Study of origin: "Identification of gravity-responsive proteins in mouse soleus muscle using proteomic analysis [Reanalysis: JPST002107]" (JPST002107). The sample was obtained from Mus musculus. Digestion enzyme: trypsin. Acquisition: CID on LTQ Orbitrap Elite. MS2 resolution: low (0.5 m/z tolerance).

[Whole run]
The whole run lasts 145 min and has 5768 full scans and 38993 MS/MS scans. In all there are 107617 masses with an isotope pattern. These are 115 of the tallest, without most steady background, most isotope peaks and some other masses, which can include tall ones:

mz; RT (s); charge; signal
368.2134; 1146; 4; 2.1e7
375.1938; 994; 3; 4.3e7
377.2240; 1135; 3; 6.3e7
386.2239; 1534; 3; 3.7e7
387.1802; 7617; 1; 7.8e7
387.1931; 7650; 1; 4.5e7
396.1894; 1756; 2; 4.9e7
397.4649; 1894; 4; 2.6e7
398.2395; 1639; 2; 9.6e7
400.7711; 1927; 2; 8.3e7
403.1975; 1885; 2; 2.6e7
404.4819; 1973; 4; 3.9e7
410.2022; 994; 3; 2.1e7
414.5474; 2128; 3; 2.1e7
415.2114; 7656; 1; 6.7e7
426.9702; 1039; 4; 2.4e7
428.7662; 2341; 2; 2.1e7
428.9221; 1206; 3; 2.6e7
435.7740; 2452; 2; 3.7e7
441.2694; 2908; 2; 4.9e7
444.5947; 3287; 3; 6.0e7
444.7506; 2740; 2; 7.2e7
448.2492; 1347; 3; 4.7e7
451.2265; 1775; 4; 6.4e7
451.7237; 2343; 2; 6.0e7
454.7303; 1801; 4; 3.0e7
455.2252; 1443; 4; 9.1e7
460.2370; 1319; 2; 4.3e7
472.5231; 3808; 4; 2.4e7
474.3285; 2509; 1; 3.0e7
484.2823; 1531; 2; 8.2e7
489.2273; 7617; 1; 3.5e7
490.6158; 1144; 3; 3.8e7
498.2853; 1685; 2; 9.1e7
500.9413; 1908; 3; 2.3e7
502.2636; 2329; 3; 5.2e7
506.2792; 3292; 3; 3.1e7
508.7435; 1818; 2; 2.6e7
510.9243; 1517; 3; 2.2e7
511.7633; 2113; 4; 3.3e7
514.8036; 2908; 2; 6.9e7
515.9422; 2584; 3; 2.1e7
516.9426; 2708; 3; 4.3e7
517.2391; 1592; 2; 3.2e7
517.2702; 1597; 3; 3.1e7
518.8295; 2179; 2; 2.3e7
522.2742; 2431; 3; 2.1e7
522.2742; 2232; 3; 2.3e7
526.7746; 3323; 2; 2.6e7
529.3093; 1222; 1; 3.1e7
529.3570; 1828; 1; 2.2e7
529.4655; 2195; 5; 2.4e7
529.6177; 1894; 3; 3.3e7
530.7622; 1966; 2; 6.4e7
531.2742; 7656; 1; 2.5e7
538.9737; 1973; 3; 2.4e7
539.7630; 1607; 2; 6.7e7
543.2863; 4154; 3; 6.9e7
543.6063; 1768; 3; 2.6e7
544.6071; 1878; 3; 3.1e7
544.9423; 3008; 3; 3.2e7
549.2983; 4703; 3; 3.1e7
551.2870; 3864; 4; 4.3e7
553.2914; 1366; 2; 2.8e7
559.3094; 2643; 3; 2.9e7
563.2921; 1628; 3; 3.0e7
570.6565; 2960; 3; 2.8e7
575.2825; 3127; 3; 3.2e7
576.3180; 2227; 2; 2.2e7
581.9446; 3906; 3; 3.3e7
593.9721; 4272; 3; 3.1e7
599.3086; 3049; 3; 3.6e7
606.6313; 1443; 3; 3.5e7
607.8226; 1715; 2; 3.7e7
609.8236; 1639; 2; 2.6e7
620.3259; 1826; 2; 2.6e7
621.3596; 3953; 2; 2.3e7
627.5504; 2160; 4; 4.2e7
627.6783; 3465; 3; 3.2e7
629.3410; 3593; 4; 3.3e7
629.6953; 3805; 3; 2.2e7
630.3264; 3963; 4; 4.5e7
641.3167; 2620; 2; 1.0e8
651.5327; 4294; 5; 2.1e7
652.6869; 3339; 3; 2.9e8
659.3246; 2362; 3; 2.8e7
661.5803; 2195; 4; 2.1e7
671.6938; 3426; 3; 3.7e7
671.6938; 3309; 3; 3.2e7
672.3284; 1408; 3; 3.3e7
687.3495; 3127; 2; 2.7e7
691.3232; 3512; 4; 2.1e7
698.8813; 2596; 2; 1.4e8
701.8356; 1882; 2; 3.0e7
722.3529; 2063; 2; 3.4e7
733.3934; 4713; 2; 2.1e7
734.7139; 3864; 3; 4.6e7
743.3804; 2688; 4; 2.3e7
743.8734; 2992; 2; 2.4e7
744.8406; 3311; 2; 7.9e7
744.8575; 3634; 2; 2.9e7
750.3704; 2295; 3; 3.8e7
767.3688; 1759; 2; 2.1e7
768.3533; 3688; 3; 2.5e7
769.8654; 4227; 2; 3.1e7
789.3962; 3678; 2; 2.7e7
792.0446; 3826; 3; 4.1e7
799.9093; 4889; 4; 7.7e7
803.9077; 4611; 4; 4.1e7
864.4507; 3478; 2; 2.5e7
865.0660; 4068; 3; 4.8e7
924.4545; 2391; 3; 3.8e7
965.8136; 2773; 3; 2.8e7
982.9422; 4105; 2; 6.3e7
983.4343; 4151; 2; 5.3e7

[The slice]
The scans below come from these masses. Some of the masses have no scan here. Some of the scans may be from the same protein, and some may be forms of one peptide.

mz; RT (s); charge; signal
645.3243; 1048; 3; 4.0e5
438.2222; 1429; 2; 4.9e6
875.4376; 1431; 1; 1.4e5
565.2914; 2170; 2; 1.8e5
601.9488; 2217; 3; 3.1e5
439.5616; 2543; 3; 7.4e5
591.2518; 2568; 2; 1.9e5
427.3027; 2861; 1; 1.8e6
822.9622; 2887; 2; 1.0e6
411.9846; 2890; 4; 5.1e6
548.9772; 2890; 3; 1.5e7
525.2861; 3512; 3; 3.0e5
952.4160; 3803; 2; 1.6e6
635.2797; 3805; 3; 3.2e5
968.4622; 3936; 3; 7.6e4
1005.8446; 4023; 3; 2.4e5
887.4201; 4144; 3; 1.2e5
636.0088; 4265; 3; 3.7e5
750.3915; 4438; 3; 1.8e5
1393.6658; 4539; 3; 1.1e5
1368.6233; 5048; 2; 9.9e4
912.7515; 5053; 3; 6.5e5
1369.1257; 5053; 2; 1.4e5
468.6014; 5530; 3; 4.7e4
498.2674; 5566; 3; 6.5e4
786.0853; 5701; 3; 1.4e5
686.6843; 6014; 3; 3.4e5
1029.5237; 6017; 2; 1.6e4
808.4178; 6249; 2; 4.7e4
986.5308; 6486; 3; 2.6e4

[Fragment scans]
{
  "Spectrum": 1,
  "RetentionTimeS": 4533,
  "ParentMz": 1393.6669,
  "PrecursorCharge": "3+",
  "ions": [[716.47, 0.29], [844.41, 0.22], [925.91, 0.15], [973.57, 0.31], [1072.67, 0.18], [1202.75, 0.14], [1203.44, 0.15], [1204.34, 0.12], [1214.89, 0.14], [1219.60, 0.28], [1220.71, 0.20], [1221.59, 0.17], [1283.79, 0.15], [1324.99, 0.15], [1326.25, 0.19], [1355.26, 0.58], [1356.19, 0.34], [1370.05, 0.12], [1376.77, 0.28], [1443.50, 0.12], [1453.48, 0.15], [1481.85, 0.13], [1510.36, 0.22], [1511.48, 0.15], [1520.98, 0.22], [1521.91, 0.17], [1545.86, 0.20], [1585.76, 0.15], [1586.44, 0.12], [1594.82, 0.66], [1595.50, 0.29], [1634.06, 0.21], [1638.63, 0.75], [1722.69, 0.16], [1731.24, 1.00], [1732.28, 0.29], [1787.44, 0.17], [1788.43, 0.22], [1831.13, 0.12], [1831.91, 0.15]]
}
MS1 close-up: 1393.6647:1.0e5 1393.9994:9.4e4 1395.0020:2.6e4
Best match: DSEWSLGESPAGGEEQDKQNANSQLSTLFVEKPQTGSVK isolated at M+1 (prob. 40%); else DSEWSLGESPAGGEEQDKQN(deam)ANSQLSTLFVEKPQTGSVK (prob. 15%); else DSEWSLGESPAGGEEQDKQNAN(deam)SQLSTLFVEKPQTGSVK (prob. 15%); else DSEWSLGESPAGGEEQ(deam)DKQNANSQLSTLFVEKPQTGSVK (prob. 10%); else something else (prob. 20%)
From: a variant or close relative of Myosin-binding protein C, slow-type (Mybpc1, A0A571BEN1), if the peptide is right
Ions assigned, assuming the first: y7 = 716.47 | y8 +K = 844.41 | y9 +E = 973.57 | y10 +V = 1072.67 | y11 +F = 1219.60 | y14 +STL = 1520.98 | y15 +L = 1634.06 | y26++ = 1453.48 | y27++ +G = 1481.85 | y28++ +G = 1510.36 | y29++ +A = 1545.86 | y33++ = 1731.24 | y34++ +L = 1787.44 | y37+++ +EWS = 1326.25 | y38+++ +S = 1355.26 | y22++ or y11-NH3 = 1202.75 | y35++ or y17-H2O = 1831.13 | y11 iso1 = 1220.71 | y14 iso1 = 1521.91

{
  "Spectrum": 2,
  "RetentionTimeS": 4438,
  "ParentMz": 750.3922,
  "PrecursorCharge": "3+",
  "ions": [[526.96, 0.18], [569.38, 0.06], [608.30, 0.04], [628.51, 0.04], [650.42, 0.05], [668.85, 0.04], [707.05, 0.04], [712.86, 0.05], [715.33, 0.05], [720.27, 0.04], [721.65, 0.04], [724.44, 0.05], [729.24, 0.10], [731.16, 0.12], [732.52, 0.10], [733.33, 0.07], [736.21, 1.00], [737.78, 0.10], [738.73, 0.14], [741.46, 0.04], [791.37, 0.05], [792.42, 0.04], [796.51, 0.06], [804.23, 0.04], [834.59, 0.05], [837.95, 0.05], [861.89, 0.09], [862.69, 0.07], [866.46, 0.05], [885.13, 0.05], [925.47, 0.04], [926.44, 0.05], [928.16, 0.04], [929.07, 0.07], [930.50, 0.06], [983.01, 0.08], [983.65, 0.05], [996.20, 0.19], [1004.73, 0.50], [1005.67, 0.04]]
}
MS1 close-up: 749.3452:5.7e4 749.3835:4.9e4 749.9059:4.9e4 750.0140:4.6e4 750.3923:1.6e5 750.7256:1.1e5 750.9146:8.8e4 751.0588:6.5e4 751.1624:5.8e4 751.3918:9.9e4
Best match: (carb)-LQGGKDFNMPLTISSLKDGGK (prob. 20%); else LQGGK(carb)DFNMPLTISSLKDGGK (prob. 20%); else something else (prob. 60%)
From: PDZ and LIM domain 5 (Pdlim5, Q9CRA2), if the peptide is right
Ions assigned, assuming the first: y8 = 791.37 | y14++ = 731.16 | y16++ +DF = 861.89 | y19++ +GGK = 983.01

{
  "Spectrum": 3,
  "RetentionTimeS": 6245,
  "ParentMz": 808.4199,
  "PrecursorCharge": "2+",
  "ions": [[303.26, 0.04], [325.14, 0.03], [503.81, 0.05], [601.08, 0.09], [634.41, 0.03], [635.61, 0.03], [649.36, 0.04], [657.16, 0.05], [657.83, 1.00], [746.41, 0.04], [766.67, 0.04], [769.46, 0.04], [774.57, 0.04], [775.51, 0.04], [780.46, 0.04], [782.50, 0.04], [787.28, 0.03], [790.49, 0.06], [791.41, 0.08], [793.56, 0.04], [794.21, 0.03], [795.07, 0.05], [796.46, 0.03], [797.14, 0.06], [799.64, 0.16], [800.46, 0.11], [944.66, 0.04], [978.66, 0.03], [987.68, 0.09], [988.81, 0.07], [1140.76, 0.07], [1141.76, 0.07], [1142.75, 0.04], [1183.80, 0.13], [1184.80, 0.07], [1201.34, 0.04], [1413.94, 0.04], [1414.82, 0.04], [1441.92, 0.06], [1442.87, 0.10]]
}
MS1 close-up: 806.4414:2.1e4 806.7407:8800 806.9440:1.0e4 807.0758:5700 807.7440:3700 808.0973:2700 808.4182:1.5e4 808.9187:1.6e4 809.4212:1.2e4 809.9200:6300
Best match: none found

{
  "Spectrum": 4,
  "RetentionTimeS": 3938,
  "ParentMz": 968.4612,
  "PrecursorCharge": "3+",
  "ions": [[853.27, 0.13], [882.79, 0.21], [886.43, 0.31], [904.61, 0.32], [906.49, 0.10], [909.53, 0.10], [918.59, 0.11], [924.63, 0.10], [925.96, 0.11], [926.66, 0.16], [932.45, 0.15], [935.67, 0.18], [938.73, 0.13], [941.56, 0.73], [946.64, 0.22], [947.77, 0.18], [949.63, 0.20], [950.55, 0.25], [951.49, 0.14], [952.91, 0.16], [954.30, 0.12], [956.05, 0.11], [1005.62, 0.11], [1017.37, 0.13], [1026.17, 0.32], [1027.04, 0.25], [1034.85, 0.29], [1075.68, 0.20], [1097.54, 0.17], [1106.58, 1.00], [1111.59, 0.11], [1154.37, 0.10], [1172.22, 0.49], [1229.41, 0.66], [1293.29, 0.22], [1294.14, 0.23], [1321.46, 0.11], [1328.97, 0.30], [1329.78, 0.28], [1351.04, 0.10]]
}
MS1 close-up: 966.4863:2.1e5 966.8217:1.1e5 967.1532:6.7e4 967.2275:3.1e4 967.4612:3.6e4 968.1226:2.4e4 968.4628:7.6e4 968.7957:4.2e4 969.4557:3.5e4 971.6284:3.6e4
Best match: VFAENMC(cam)GLSEDATMTKESAVIAKDGK isolated at M+1 (prob. 55%); else something else (prob. 45%)
From: Myosin-binding protein C, slow-type (Mybpc1, A0A571BEN1), if the peptide is right
Ions assigned: y20++ = 1026.17 | y24++ = 1293.29 | y25++ +A = 1328.97 | y25+++ = 886.43 | b8 = 909.53

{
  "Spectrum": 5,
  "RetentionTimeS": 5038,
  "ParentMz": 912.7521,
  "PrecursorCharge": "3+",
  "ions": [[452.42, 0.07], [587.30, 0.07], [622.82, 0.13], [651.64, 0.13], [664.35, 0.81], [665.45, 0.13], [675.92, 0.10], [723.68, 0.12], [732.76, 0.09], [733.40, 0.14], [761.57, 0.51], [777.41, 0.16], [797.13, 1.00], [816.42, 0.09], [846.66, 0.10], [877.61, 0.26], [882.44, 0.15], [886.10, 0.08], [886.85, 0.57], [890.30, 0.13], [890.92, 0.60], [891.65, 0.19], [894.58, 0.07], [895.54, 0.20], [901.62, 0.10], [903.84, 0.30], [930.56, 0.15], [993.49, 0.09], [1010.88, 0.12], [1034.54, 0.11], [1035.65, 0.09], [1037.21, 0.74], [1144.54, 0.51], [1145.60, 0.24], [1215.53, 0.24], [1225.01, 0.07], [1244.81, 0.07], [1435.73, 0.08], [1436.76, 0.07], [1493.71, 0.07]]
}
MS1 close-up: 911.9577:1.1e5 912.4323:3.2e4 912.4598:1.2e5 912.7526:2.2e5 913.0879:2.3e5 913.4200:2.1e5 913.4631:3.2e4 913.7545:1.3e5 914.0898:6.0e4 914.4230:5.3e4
Best match: YFYDQC(cam)PAVAGYGPIEQLPDYNR (prob. 99%)
From: Cytochrome b-c1 complex subunit 1, mitochondrial (Uqcrc1, Q9CZ13)
Ions assigned: y3 +YNR = 452.42 | y5 +PD = 664.35 | y6 +L = 777.41 | y8 +EQ = 1034.54 | y10 +PI = 1244.81 | y10++ = 622.82 | y11++ +G = 651.64 | y12++ +Y = 732.76 | y13++ +G = 761.57 | y14++ +A = 797.13 | y15++ +V = 846.66 | y17++ +PA = 930.56 | y18++ +C(cam) = 1010.88 | b9 = 1144.54 | b10 +A = 1215.53 | b12 +GY = 1435.73 | b18++ = 1037.21 | b21++ +PDY = 1225.01 | y5 iso1 = 665.45 | y8 iso1 = 1035.65 | b9 iso1 = 1145.60 | b12 iso1 = 1436.76

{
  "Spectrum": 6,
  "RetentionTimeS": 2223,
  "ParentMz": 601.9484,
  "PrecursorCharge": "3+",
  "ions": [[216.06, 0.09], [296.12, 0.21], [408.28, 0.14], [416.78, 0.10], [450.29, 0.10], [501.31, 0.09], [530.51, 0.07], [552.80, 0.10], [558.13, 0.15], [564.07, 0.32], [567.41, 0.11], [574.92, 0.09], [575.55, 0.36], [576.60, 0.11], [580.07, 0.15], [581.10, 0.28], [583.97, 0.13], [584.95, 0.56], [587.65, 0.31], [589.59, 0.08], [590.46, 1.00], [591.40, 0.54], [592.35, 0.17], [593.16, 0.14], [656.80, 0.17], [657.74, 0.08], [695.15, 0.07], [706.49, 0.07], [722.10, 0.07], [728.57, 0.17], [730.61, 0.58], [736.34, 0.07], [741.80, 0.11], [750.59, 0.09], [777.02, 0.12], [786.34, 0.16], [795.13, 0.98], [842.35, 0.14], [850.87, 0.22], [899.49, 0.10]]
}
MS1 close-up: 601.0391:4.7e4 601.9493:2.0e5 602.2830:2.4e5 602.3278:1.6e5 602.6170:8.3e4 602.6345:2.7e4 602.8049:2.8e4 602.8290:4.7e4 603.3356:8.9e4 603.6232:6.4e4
Best match: NTEFYHIPTHSD(cam)ASK (prob. 35%); else NTEFYHIPTH(cam)SDASK (prob. 20%); else NTEFYH(cam)IPTHSDASK (prob. 10%); else NTEFYHIPTHSDASK(cam) (prob. 5%); else something else (prob. 30%)
From: PDZ and LIM domain 5 (Pdlim5, Q9CRA2), if the peptide is right
Ions assigned, assuming the first: y8 = 899.49 | y8++ = 450.29 | y10++ +HI = 575.55 | y11++ +Y = 656.80 | y12++ +F = 730.61 | y13++ +E = 795.13 | y13+++ = 530.51 | b2 +NT = 216.06 | b12++ = 750.59 | b13-H2O++ = 777.02 | y5 or y14+++ = 564.07

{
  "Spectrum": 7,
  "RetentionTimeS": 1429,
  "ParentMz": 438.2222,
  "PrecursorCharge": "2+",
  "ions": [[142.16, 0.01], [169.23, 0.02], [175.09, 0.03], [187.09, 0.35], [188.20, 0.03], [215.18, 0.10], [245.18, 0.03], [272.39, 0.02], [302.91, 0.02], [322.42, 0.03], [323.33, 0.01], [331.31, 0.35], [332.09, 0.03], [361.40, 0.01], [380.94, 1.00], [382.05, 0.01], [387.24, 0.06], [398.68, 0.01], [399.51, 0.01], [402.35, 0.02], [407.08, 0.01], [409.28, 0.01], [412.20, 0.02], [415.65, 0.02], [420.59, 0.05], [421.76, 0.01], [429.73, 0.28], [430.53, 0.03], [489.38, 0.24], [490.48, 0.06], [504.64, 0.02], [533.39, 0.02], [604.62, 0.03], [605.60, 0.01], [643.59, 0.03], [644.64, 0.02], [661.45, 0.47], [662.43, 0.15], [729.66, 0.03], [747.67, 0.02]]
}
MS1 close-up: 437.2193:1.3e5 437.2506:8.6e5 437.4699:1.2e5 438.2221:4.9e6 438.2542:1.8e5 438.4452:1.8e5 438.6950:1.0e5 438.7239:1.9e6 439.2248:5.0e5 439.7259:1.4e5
Best match: DVGDWRK (prob. 99%)
From: Troponin I, fast skeletal muscle (Tnni2, P13412)
Ions assigned: y3 +WRK = 489.38 | y5 +GD = 661.45 | y5++ = 331.31 | y6++ +V = 380.94 | b2 +DV = 215.18 | b4 +GD = 387.24 | a2 = 187.09 | y3 iso1 = 490.48 | y5 iso1 = 662.43

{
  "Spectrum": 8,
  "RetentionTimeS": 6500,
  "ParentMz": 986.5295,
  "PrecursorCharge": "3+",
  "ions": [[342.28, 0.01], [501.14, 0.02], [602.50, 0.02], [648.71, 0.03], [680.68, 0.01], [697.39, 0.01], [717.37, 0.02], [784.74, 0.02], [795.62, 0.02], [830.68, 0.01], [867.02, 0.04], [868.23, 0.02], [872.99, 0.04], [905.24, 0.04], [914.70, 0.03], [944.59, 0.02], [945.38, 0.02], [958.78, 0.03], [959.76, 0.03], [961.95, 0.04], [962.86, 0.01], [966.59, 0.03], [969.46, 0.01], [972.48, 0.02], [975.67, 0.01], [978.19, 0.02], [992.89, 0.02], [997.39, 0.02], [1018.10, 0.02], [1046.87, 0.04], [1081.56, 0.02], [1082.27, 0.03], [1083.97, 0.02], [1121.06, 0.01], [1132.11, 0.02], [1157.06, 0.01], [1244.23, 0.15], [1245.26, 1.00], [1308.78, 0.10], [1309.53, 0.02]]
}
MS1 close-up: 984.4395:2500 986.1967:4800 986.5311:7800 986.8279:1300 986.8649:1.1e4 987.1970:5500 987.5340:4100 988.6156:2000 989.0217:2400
Best match: DLLQ(deam)PEVAVALLEAQAGTGHIIDPATSAR (prob. 25%); else DLLQPEVAVALLEAQ(deam)AGTGHIIDPATSAR (prob. 20%); else DLLQPEVAVALLEAQAGTGHIIDPATSAR isolated at M+1 (prob. 15%); else something else (prob. 40%)
From: Plectin (Plec, Q9QXS1), if the peptide is right
Ions assigned, assuming the first: y7 = 717.37 | y13++ = 648.71 | y25++ = 1244.23 | y26++ +Q(deam) = 1308.78 | y26+++ = 872.99 | b9 = 966.59

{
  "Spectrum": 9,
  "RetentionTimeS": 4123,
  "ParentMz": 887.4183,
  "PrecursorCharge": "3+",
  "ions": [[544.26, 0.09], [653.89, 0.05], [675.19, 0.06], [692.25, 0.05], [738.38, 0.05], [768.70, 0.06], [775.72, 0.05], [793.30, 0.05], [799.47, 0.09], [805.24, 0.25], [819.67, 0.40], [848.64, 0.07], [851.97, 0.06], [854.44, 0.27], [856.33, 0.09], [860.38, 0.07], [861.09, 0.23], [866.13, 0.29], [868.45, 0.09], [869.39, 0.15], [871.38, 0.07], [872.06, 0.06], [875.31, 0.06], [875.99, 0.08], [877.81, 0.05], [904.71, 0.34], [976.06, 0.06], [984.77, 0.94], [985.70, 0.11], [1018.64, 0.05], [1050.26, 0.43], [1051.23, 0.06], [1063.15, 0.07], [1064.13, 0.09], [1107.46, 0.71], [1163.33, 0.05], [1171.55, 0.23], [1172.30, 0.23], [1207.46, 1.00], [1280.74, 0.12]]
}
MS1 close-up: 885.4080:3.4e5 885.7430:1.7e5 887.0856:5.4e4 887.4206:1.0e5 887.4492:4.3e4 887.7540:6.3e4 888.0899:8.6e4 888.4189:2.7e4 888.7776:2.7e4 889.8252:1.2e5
Best match: none found

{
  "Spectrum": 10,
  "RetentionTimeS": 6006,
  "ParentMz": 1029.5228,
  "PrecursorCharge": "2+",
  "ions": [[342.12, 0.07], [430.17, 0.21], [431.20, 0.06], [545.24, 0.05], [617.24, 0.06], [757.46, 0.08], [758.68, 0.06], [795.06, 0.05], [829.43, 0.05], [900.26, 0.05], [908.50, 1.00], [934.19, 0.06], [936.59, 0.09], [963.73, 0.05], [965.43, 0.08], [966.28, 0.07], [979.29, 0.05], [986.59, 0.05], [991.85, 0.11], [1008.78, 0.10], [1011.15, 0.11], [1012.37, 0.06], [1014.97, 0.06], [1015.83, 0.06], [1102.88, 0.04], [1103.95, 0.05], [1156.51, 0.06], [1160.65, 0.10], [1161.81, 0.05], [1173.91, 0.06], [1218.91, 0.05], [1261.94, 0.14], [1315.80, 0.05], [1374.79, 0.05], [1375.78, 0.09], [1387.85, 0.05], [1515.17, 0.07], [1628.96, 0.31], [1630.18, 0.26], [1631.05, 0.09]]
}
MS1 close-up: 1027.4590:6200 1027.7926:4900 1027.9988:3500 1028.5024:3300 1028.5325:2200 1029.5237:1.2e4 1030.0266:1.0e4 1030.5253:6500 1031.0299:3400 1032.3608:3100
Best match: GADPEDVITGAFKVLDPEGK (prob. 99%)
From: Myosin regulatory light chain 11 (Myl11, P97457)
Ions assigned: y4 = 430.17 | y5 +D = 545.24 | y7 +VL = 757.46 | y11 = 1160.65 | y12 +T = 1261.94 | y13 +I = 1374.79 | y15++ +DV = 795.06 | y18++ +DPE = 965.43 | b16 = 1628.96 | b12-NH3 = 1156.51 | y4 iso1 = 431.20 | y11 iso1 = 1161.81

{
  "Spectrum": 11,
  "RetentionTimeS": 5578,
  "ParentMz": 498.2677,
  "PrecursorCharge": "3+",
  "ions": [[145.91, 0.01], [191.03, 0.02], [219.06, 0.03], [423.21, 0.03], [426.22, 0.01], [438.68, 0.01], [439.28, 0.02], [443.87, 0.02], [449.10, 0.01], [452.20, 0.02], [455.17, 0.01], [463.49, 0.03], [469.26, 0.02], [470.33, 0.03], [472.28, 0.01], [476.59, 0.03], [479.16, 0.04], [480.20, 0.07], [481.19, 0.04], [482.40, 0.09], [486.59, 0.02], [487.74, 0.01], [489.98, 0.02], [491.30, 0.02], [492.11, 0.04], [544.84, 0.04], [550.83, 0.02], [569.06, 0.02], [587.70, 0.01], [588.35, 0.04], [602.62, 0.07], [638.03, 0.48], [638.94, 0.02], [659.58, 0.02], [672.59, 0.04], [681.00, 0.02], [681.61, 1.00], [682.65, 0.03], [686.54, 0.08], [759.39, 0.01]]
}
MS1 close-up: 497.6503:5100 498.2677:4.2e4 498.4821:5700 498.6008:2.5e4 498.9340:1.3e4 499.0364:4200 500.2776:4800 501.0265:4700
Best match: MSADAMLK(cam)ALLGSK (prob. 50%); else MSADAM(cam)LKALLGSK (prob. 15%); else something else (prob. 35%)
From: Troponin I, fast skeletal muscle (Tnni2, P13412), if the peptide is right
Ions assigned, assuming the first: y6 = 588.35 | y10++ = 544.84 | y11++ +D = 602.62 | y12++ +A = 638.03 | y13++ +S = 681.61 | b2 +MS = 219.06

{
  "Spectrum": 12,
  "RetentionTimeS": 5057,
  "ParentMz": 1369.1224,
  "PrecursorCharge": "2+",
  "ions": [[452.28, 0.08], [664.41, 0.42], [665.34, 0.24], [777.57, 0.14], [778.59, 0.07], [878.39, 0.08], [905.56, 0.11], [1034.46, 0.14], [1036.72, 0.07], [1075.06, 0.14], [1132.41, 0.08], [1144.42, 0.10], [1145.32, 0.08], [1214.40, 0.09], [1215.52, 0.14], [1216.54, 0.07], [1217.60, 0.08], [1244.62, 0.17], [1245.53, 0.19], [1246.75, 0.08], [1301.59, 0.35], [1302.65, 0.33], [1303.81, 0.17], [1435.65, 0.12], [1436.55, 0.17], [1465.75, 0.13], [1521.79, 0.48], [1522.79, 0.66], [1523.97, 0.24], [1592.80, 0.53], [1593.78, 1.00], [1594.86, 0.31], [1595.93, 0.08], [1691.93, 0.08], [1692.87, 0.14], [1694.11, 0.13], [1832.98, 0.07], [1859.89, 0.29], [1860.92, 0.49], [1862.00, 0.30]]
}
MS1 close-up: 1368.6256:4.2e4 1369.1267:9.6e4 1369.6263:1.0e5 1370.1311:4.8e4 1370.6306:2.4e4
Best match: YFYDQ(deam)C(cam)PAVAGYGPIEQLPDYNR (prob. 25%); else YFYDQC(cam)PAVAGYGPIEQLPDYNR isolated at M+1 (prob. 5%); else something else (prob. 70%)
From: Cytochrome b-c1 complex subunit 1, mitochondrial (Uqcrc1, Q9CZ13), if the peptide is right
Ions assigned, assuming the first: y3 +YNR = 452.28 | y5 +PD = 664.41 | y6 +L = 777.57 | y7 +Q = 905.56 | y8 +E = 1034.46 | y10 +PI = 1244.62 | y11 +G = 1301.59 | y13 +GY = 1521.79 | y14 +A = 1592.80 | y15 +V = 1691.93 | y17 +PA = 1859.89 | y19++ +Q(deam)C(cam) = 1075.06 | y20++ +D = 1132.41 | y21++ +Y = 1214.40 | b6 = 878.39 | b10 = 1216.54 | b12 +GY = 1436.55 | b16 = 1832.98 | a11 = 1245.53 | y5 iso1 = 665.34 | y6 iso1 = 778.59 | y11 iso1 = 1302.65

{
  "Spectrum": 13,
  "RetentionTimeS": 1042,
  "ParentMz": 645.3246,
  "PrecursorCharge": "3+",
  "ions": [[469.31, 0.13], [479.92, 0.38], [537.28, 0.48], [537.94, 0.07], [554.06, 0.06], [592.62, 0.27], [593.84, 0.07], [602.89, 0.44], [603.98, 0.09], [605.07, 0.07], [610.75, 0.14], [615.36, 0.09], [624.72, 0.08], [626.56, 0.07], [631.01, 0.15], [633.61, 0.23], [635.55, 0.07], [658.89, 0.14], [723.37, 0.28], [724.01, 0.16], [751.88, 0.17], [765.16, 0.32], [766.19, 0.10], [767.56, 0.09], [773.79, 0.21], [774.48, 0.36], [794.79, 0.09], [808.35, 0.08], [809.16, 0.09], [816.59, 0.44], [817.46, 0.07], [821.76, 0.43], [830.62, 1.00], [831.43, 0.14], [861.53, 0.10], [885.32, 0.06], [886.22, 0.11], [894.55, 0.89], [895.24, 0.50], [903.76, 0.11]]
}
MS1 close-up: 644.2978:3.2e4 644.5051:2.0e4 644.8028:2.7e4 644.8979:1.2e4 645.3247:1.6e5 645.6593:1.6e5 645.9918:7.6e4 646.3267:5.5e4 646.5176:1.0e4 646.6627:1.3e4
Best match: unassigned

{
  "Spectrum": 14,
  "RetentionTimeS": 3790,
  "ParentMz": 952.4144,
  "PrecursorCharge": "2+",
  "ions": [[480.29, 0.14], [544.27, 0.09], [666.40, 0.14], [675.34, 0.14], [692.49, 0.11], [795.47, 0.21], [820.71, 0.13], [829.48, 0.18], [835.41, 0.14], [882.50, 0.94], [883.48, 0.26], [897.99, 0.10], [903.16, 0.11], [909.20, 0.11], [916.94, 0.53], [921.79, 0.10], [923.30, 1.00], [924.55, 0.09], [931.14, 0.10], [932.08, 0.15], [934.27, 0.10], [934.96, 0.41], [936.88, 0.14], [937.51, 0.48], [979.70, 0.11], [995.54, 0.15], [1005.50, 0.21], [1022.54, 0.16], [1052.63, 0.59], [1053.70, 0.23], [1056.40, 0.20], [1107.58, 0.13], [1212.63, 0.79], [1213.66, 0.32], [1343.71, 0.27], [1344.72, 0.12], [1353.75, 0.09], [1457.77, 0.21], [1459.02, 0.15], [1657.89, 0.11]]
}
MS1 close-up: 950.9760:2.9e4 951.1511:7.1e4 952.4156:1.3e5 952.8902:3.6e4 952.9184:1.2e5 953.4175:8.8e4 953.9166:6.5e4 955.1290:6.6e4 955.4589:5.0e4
Best match: VFAENMC(cam)GLSEDATMTK (prob. 99%)
From: Myosin-binding protein C, slow-type (Mybpc1, A0A571BEN1)
Ions assigned: y4 = 480.29 | y6 +DA = 666.40 | y7 +E = 795.47 | y8 +S = 882.50 | y9 +L = 995.54 | y10 +G = 1052.63 | y11 +C(cam) = 1212.63 | y12 +M = 1343.71 | y13 +N = 1457.77 | y15 +AE = 1657.89 | y15++ = 829.48 | y16++ +F = 903.16 | b6 = 692.49 | b9 +C(cam)GL = 1022.54 | b12 +SED = 1353.75 | b5-NH3 = 544.27 | b6-NH3 = 675.34 | b7-NH3 = 835.41 | b9-NH3 = 1005.50 | y8 iso1 = 883.48 | y10 iso1 = 1053.70 | y11 iso1 = 1213.66 | y12 iso1 = 1344.72

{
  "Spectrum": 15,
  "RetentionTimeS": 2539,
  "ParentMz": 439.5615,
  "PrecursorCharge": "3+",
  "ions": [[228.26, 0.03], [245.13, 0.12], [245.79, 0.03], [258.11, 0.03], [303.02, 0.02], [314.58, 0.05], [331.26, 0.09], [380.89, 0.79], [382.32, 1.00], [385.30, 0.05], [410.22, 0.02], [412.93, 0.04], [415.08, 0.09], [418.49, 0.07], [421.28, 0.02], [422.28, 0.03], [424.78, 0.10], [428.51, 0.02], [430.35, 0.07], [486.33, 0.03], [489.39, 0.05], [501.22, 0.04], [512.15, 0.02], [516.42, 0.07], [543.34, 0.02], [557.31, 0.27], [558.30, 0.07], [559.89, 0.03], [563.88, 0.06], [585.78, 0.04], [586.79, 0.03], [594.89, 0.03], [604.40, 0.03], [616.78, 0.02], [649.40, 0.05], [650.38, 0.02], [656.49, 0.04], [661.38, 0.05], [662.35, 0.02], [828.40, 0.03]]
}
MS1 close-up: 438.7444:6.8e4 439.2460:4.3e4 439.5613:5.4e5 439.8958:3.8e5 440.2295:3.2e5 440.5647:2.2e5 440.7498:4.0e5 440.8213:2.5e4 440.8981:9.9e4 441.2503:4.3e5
Compared with scan 7, the neutral mass is about 441.23 Da heavier. The peaks in common include that scan's y3, y5, y5++ and y6++. Moved by the same mass: that scan's b2 to 656.49 (b5 here), b4 to 828.40 (b7 here).
Best match: (cam)-DLRDVGDWRK (prob. 65%); else D(cam)LRDVGDWRK (prob. 5%); else something else (prob. 30%)
From: Troponin I, fast skeletal muscle (Tnni2, P13412), if the peptide is right
Ions assigned, assuming the first: y3 +WRK = 489.39 | y3++ = 245.13 | y4 +D = 604.40 | y5 +G = 661.38 | y5++ = 331.26 | y6++ +V = 380.89 | y8++ +RD = 516.42 | y9+++ +L = 382.32 | b4 = 557.31 | b5 +V = 656.49 | b7 +GD = 828.40 | b7++ = 415.08 | a2 = 258.11 | b4 iso1 = 558.30 | y5 iso1 = 662.35

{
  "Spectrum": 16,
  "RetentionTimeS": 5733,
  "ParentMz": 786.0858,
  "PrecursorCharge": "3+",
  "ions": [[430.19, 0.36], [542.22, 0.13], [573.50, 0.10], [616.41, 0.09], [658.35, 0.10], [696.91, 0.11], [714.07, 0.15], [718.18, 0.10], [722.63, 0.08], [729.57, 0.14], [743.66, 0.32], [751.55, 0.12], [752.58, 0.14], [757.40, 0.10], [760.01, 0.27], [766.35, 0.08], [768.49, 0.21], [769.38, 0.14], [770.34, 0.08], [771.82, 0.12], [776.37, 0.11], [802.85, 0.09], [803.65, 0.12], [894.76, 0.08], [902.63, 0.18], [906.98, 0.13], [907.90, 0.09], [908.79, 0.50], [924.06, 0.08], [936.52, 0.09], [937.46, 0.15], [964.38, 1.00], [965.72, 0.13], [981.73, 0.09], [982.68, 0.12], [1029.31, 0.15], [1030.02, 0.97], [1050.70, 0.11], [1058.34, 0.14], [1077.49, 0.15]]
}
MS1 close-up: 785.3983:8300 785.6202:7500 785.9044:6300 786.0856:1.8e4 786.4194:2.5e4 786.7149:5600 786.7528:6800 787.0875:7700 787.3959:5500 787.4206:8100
Best match: (cam)-LKGADPEDVITGAFKVLDPEGK (prob. 30%); else LK(cam)GADPEDVITGAFKVLDPEGK (prob. 10%); else something else (prob. 60%)
From: Myosin regulatory light chain 11 (Myl11, P97457), if the peptide is right
Ions assigned, assuming the first: y4 = 430.19 | y6 +LD = 658.35 | y7 +V = 757.40 | y16+++ = 573.50 | y18++ +DP = 965.72 | y20++ +GA = 1030.02 | b5 = 542.22 | b7 +PE = 768.49 | b9 +DV = 982.68 | b17++ = 906.98 | b18++ +D = 964.38 | b10-H2O or b20++ = 1077.49 | b7 iso1 = 769.38

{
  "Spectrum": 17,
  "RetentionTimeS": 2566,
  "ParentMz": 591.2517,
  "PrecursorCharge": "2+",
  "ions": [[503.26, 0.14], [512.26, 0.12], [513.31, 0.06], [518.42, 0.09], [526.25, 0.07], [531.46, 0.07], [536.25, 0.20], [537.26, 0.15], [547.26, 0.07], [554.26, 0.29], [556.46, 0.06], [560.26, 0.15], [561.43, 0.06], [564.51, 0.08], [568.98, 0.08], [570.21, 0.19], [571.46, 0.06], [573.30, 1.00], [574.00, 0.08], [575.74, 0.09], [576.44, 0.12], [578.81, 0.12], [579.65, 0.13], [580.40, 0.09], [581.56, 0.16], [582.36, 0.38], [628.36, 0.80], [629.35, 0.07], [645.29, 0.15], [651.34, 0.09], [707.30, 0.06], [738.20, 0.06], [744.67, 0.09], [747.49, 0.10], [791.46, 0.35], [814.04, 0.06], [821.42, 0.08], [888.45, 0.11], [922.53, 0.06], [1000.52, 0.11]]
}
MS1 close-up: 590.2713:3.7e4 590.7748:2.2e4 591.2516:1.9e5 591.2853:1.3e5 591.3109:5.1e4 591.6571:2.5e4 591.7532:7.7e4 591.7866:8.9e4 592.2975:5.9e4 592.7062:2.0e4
Best match: DLQSSNPEEY (prob. 90%)
From: Myosin-binding protein C, slow-type (Mybpc1, A0A571BEN1)
Ions assigned: y5 = 651.34 | y6 +S = 738.20 | b5 = 531.46 | b6 +N = 645.29 | b9 +PEE = 1000.52 | b6-NH3 = 628.36 | parent-H2O++ = 582.36 | b6-NH3 iso1 = 629.35

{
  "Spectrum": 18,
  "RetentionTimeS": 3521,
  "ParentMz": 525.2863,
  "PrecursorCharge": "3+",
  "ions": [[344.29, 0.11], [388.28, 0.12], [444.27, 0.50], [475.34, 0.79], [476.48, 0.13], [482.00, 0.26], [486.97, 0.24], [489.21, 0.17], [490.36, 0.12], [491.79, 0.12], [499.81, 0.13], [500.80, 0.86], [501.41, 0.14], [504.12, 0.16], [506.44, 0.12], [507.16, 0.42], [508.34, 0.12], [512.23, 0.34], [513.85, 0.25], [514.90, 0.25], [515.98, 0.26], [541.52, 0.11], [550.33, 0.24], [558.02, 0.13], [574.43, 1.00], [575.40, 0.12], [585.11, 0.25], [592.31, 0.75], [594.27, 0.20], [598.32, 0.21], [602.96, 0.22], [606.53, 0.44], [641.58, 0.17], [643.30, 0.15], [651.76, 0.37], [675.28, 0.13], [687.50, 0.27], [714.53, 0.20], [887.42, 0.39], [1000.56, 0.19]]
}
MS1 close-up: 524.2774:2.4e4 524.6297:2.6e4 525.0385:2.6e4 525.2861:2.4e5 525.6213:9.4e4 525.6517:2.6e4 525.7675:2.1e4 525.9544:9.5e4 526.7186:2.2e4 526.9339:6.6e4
Best match: (cam)-SKQLEDELVSLQK (prob. 40%); else SK(cam)QLEDELVSLQK (prob. 30%); else something else (prob. 30%)
From: Tropomyosin alpha-1 chain (Tpm1, P58771), if the peptide is right
Ions assigned, assuming the first: y3 +LQK = 388.28 | y4 +S = 475.34 | y5 +V = 574.43 | y6 +L = 687.50 | y6++ = 344.29 | y11++ = 651.76 | b5 = 643.30 | b7 +DE = 887.42 | b7++ = 444.27 | b8 +L = 1000.56 | b8++ = 500.80 | b9++ +V = 550.33 | b12++ +SLQ = 714.53 | b8-H2O++ = 491.79 | b9-H2O++ = 541.52 | b11-H2O++ = 641.58 | y4 iso1 = 476.48 | y5 iso1 = 575.40

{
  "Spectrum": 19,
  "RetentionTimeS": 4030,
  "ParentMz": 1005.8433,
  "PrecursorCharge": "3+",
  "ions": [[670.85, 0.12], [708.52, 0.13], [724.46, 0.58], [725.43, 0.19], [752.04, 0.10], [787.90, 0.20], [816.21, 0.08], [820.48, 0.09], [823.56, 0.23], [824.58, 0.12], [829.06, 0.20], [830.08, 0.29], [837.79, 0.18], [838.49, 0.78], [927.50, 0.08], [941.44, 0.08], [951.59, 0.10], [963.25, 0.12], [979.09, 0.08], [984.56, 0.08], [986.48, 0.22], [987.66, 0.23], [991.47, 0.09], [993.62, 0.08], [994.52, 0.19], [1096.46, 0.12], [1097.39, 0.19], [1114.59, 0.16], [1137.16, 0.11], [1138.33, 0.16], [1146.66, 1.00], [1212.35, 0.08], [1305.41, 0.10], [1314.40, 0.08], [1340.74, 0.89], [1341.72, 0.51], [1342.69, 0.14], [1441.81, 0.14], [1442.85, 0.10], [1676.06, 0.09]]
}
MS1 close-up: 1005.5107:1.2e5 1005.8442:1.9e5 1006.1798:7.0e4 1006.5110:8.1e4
Best match: KFIWTNHKFN(deam)VSATPEQYVPYSTTR (prob. 50%); else KFIWTN(deam)HKFNVSATPEQYVPYSTTR (prob. 20%); else something else (prob. 30%)
From: NADH dehydrogenase [ubiquinone] 1 alpha subcomplex subunit 12 (Ndufa12, Q7TMF3), if the peptide is right
Ions assigned, assuming the first: y6 = 724.46 | y7 +V = 823.56 | y8 +Y = 986.48 | y9 +Q = 1114.59 | y11 +PE = 1340.74 | y11++ = 670.85 | y12 +T = 1441.81 | y22++ = 1314.40 | y24+++ +FI = 963.25 | b7 = 927.50 | b13++ = 787.90 | b14 +T = 1676.06 | b14++ = 838.49 | b16++ +PE = 951.59 | b18++ +QY = 1097.39 | b19++ +V = 1146.66 | y21-H2O++ = 1212.35 | y22-H2O++ = 1305.41 | y6 iso1 = 725.43 | y7 iso1 = 824.58 | y11 iso1 = 1341.72 | y12 iso1 = 1442.85

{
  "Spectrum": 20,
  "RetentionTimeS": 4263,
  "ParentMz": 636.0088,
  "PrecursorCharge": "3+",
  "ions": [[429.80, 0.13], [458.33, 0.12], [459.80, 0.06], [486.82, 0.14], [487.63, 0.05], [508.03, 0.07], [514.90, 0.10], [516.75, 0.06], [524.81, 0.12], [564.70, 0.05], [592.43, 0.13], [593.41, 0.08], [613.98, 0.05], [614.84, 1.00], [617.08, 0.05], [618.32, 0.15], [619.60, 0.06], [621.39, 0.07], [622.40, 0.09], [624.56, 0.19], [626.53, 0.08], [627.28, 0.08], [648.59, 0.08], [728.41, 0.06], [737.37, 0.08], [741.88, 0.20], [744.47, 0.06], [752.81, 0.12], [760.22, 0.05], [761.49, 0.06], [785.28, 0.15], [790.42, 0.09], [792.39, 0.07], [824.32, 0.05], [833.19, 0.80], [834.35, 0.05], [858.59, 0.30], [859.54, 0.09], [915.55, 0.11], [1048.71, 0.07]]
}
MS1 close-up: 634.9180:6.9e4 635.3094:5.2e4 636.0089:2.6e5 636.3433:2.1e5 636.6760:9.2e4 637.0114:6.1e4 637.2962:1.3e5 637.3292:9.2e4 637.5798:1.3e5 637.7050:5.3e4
Best match: LQGGK(cam)DFNMPLTISSLK (prob. 15%); else LQGGKDFNM(cam)PLTISSLK (prob. 10%); else (cam)-LQGGKDFNMPLTISSLK (prob. 5%); else LQGGKD(cam)FNMPLTISSLK (prob. 5%); else something else (prob. 65%)
From: PDZ and LIM domain 5 (Pdlim5, Q9CRA2), if the peptide is right
Ions assigned, assuming the first: y6 = 648.59 | y7 +L = 761.49 | y8 +P = 858.59 | y8++ = 429.80 | y15++ = 833.19 | b9++ = 524.81 | y7-NH3 = 744.47 | b7-H2O = 785.28 | y8 iso1 = 859.54

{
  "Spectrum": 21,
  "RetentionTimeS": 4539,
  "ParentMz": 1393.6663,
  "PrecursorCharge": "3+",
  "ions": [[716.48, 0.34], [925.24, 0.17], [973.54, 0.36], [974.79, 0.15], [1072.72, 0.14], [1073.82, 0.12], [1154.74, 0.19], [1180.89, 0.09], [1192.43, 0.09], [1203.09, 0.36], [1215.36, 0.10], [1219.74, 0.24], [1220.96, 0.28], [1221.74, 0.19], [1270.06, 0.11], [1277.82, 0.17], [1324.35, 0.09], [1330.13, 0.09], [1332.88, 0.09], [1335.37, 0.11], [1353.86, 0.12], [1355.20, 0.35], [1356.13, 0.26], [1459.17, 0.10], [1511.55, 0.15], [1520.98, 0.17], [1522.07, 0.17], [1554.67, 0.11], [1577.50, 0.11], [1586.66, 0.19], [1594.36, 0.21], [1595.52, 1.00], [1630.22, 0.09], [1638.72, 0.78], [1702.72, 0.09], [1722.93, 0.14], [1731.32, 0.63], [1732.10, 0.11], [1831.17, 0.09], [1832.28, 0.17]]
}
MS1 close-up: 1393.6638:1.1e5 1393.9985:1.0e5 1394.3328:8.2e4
Best match: DSEWSLGESPAGGEEQDKQNAN(deam)SQLSTLFVEKPQTGSVK (prob. 30%); else DSEWSLGESPAGGEEQDKQNANSQLSTLFVEKPQTGSVK isolated at M+1 (prob. 20%); else DSEWSLGESPAGGEEQDKQN(deam)ANSQLSTLFVEKPQTGSVK (prob. 15%); else DSEWSLGESPAGGEEQDKQ(deam)NANSQLSTLFVEKPQTGSVK (prob. 5%); else something else (prob. 30%)
From: a variant or close relative of Myosin-binding protein C, slow-type (Mybpc1, A0A571BEN1), if the peptide is right
Ions assigned, assuming the first: y7 = 716.48 | y9 +EK = 973.54 | y10 +V = 1072.72 | y11 +F = 1219.74 | y12 +L = 1332.88 | y14 +ST = 1520.98 | y17++ +SQL = 925.24 | y22++ = 1203.09 | y31++ = 1638.72 | y32++ +E = 1702.72 | y33++ +G = 1731.32 | y33+++ = 1154.74 | y34+++ +L = 1192.43 | b25++ = 1330.13 | b29++ = 1554.67 | y17-H2O or y35++ = 1831.17 | y14 iso1 = 1522.07

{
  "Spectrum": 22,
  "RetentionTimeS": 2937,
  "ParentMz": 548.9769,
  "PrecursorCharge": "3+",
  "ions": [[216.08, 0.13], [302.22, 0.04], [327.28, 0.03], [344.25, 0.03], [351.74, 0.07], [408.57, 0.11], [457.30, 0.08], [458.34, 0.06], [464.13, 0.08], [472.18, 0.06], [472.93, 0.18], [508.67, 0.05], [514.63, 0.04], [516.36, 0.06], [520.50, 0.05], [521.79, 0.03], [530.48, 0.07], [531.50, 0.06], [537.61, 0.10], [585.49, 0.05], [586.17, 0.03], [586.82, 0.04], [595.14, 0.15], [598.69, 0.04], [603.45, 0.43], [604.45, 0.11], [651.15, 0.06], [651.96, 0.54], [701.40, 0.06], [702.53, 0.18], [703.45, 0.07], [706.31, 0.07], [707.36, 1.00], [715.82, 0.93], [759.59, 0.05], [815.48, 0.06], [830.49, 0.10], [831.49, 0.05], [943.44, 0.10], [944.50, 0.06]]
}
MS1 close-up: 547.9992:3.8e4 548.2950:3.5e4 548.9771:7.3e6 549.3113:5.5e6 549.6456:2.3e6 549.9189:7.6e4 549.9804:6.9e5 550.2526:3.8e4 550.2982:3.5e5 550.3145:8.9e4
Best match: SKQLEDELVSLQKK (prob. 99%)
From: Tropomyosin alpha-1 chain (Tpm1, P58771)
Ions assigned: y4 = 516.36 | y5 +S = 603.45 | y5++ = 302.22 | y6 +V = 702.53 | y7 +L = 815.48 | y7++ = 408.57 | y8++ +E = 472.93 | y9++ +D = 530.48 | y10++ +E = 595.14 | y12++ +QL = 715.82 | b2 +SK = 216.08 | b3 +Q = 344.25 | b4 +L = 457.30 | b6 +ED = 701.40 | b7 +E = 830.49 | b8 +L = 943.44 | b8++ = 472.18 | y5 iso1 = 604.45 | y6 iso1 = 703.45 | b7 iso1 = 831.49

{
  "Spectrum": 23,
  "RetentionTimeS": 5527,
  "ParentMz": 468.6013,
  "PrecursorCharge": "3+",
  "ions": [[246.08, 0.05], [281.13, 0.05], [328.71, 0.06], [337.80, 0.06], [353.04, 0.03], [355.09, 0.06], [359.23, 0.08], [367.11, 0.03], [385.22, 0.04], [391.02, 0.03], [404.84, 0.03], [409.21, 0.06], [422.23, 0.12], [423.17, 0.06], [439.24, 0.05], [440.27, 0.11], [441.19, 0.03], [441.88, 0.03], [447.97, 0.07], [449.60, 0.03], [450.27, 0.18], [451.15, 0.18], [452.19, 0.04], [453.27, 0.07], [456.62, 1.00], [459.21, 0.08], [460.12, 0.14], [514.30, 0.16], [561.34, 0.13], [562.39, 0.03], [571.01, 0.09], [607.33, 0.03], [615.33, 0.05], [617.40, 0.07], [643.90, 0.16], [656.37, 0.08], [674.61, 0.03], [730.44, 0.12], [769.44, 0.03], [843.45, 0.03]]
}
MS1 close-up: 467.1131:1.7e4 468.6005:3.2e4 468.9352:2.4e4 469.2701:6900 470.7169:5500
Best match: (carb)-RTFLRQALEAR (prob. 80%); else something else (prob. 20%)
From: 26S proteasome non-ATPase regulatory subunit 11 (Psmd11, Q8BG32), if the peptide is right
Ions assigned: y2 +AR = 246.08 | y7 = 843.45 | y7++ = 422.23 | b4 = 561.34 | b5++ +R = 359.23 | b7++ +QA = 459.21 | b10++ +LEA = 615.33 | b9-H2O++ = 571.01 | b4 iso1 = 562.39

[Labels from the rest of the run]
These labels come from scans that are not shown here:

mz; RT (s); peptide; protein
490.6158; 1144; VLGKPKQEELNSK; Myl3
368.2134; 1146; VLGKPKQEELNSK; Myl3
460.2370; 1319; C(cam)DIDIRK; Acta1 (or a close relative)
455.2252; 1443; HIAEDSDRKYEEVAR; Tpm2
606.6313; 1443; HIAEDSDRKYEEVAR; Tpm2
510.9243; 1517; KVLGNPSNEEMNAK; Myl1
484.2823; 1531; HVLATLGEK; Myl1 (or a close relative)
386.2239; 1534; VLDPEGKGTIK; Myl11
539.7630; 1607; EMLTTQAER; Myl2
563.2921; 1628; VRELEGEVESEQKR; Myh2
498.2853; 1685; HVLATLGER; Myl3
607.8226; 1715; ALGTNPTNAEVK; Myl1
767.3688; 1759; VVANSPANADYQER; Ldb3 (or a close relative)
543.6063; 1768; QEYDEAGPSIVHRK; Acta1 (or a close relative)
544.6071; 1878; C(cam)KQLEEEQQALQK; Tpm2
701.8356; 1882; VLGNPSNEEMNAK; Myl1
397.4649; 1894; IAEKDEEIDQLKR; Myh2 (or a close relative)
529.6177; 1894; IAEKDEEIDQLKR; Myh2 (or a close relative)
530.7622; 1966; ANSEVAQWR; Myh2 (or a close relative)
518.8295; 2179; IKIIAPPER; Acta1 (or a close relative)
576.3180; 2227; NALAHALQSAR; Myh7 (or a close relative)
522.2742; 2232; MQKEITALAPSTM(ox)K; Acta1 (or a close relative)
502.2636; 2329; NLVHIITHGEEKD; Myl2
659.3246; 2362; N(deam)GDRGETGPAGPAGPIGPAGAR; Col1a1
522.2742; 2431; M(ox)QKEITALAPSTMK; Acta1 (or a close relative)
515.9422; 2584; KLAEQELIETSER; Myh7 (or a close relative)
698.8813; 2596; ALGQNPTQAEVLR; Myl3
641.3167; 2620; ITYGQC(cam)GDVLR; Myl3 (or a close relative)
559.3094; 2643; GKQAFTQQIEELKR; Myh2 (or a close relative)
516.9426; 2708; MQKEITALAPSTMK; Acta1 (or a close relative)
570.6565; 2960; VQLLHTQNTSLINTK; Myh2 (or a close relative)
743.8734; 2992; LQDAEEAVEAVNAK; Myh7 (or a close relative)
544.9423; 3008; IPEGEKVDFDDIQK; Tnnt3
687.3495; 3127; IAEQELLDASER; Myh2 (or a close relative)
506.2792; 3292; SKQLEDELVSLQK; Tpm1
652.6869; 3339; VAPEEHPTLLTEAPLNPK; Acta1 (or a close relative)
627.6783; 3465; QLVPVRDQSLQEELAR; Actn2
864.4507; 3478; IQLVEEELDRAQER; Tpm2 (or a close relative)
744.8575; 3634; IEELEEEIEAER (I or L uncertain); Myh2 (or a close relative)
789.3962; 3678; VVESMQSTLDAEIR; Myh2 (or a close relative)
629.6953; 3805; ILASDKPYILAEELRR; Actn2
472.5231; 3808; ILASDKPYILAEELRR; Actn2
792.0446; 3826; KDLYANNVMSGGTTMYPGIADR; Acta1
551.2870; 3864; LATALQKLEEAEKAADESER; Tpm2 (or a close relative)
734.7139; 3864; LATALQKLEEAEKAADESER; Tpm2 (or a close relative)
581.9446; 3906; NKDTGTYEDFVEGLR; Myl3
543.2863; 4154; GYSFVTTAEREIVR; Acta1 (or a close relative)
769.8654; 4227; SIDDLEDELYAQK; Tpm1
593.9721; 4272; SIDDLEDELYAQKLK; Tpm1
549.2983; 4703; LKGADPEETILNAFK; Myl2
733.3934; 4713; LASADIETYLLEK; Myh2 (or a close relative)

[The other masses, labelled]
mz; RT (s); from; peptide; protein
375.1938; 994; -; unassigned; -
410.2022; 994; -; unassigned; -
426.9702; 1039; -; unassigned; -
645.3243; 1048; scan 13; unassigned; -
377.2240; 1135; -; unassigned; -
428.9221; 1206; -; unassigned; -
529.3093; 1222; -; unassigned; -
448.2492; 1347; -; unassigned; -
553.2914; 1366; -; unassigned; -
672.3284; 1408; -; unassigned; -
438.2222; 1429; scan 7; DVGDWRK; Tnni2
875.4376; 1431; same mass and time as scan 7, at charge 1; DVGDWRK; Tnni2
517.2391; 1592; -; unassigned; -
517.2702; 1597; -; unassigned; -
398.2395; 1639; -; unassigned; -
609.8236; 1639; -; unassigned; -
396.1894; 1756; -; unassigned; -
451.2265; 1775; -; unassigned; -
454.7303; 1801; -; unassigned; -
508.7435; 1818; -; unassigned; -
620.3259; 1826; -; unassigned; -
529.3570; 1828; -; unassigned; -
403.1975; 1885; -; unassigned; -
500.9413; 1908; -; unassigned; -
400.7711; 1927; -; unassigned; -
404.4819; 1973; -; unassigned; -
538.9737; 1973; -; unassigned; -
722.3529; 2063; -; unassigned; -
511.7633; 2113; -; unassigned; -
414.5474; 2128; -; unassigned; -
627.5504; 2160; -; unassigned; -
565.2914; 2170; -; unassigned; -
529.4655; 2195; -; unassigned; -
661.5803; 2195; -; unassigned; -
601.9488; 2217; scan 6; NTEFYHIPTHSD(cam)ASK (only a guess); Pdlim5, if the peptide is right
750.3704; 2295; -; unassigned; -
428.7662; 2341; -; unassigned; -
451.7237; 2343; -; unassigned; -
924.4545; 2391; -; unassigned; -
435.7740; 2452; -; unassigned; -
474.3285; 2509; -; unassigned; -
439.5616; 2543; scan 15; (cam)-DLRDVGDWRK (uncertain); Tnni2, if the peptide is right
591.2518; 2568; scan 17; DLQSSNPEEY; Mybpc1
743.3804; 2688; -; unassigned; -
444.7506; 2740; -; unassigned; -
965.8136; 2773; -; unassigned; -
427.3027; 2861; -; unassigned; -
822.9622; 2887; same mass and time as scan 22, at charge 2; SKQLEDELVSLQKK; Tpm1
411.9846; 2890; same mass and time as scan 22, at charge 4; SKQLEDELVSLQKK; Tpm1
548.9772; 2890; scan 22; SKQLEDELVSLQKK; Tpm1
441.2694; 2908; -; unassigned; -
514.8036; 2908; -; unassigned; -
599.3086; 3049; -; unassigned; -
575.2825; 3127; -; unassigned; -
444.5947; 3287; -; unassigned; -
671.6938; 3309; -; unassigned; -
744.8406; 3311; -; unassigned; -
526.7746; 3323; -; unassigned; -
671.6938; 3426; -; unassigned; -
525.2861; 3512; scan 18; (cam)-SKQLEDELVSLQK (only a guess); Tpm1, if the peptide is right
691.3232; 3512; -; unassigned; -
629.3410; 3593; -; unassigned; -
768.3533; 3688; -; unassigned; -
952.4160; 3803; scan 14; VFAENMC(cam)GLSEDATMTK; Mybpc1
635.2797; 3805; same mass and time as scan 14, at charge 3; VFAENMC(cam)GLSEDATMTK; Mybpc1
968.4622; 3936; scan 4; VFAENMC(cam)GLSEDATMTKESAVIAKDGK isolated at M+1 (uncertain); Mybpc1, if the peptide is right
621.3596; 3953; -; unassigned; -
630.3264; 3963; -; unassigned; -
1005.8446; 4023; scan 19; KFIWTNHKFN(deam)VSATPEQYVPYSTTR (uncertain); Ndufa12, if the peptide is right
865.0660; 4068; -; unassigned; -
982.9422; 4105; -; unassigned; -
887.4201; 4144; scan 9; unassigned; -
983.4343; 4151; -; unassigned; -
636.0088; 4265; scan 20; LQGGK(cam)DFNMPLTISSLK (only a guess); Pdlim5, if the peptide is right
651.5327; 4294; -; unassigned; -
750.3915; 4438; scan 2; (carb)-LQGGKDFNMPLTISSLKDGGK (only a guess); Pdlim5, if the peptide is right
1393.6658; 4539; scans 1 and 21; DSEWSLGESPAGGEEQDKQNANSQLSTLFVEKPQTGSVK isolated at M+1 (only a guess); a variant or close relative of Mybpc1, if the peptide is right
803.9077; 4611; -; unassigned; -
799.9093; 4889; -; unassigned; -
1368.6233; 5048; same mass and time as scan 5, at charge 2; YFYDQC(cam)PAVAGYGPIEQLPDYNR; Uqcrc1
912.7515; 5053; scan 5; YFYDQC(cam)PAVAGYGPIEQLPDYNR; Uqcrc1
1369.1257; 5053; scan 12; YFYDQ(deam)C(cam)PAVAGYGPIEQLPDYNR (only a guess); Uqcrc1, if the peptide is right
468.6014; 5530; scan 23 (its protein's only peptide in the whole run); (carb)-RTFLRQALEAR (uncertain); Psmd11, if the peptide is right (rests on one peptide)
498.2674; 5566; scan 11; MSADAMLK(cam)ALLGSK (uncertain); Tnni2, if the peptide is right
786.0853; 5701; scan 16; (cam)-LKGADPEDVITGAFKVLDPEGK (only a guess); Myl11, if the peptide is right
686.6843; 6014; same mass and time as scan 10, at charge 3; GADPEDVITGAFKVLDPEGK; Myl11
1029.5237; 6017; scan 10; GADPEDVITGAFKVLDPEGK; Myl11
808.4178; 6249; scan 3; unassigned; -
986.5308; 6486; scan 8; DLLQ(deam)PEVAVALLEAQAGTGHIIDPATSAR (only a guess); Plec, if the peptide is right
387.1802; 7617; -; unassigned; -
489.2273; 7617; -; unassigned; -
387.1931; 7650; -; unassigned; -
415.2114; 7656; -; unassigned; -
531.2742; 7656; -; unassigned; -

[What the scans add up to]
- Scans 14 and 17: 2 peptides of Myosin-binding protein C, slow-type (Mybpc1, A0A571BEN1). These scans cover residues 974-990 and 1130-1139 of its 1139 residues. Scans 1, 4 and 21 may belong here too.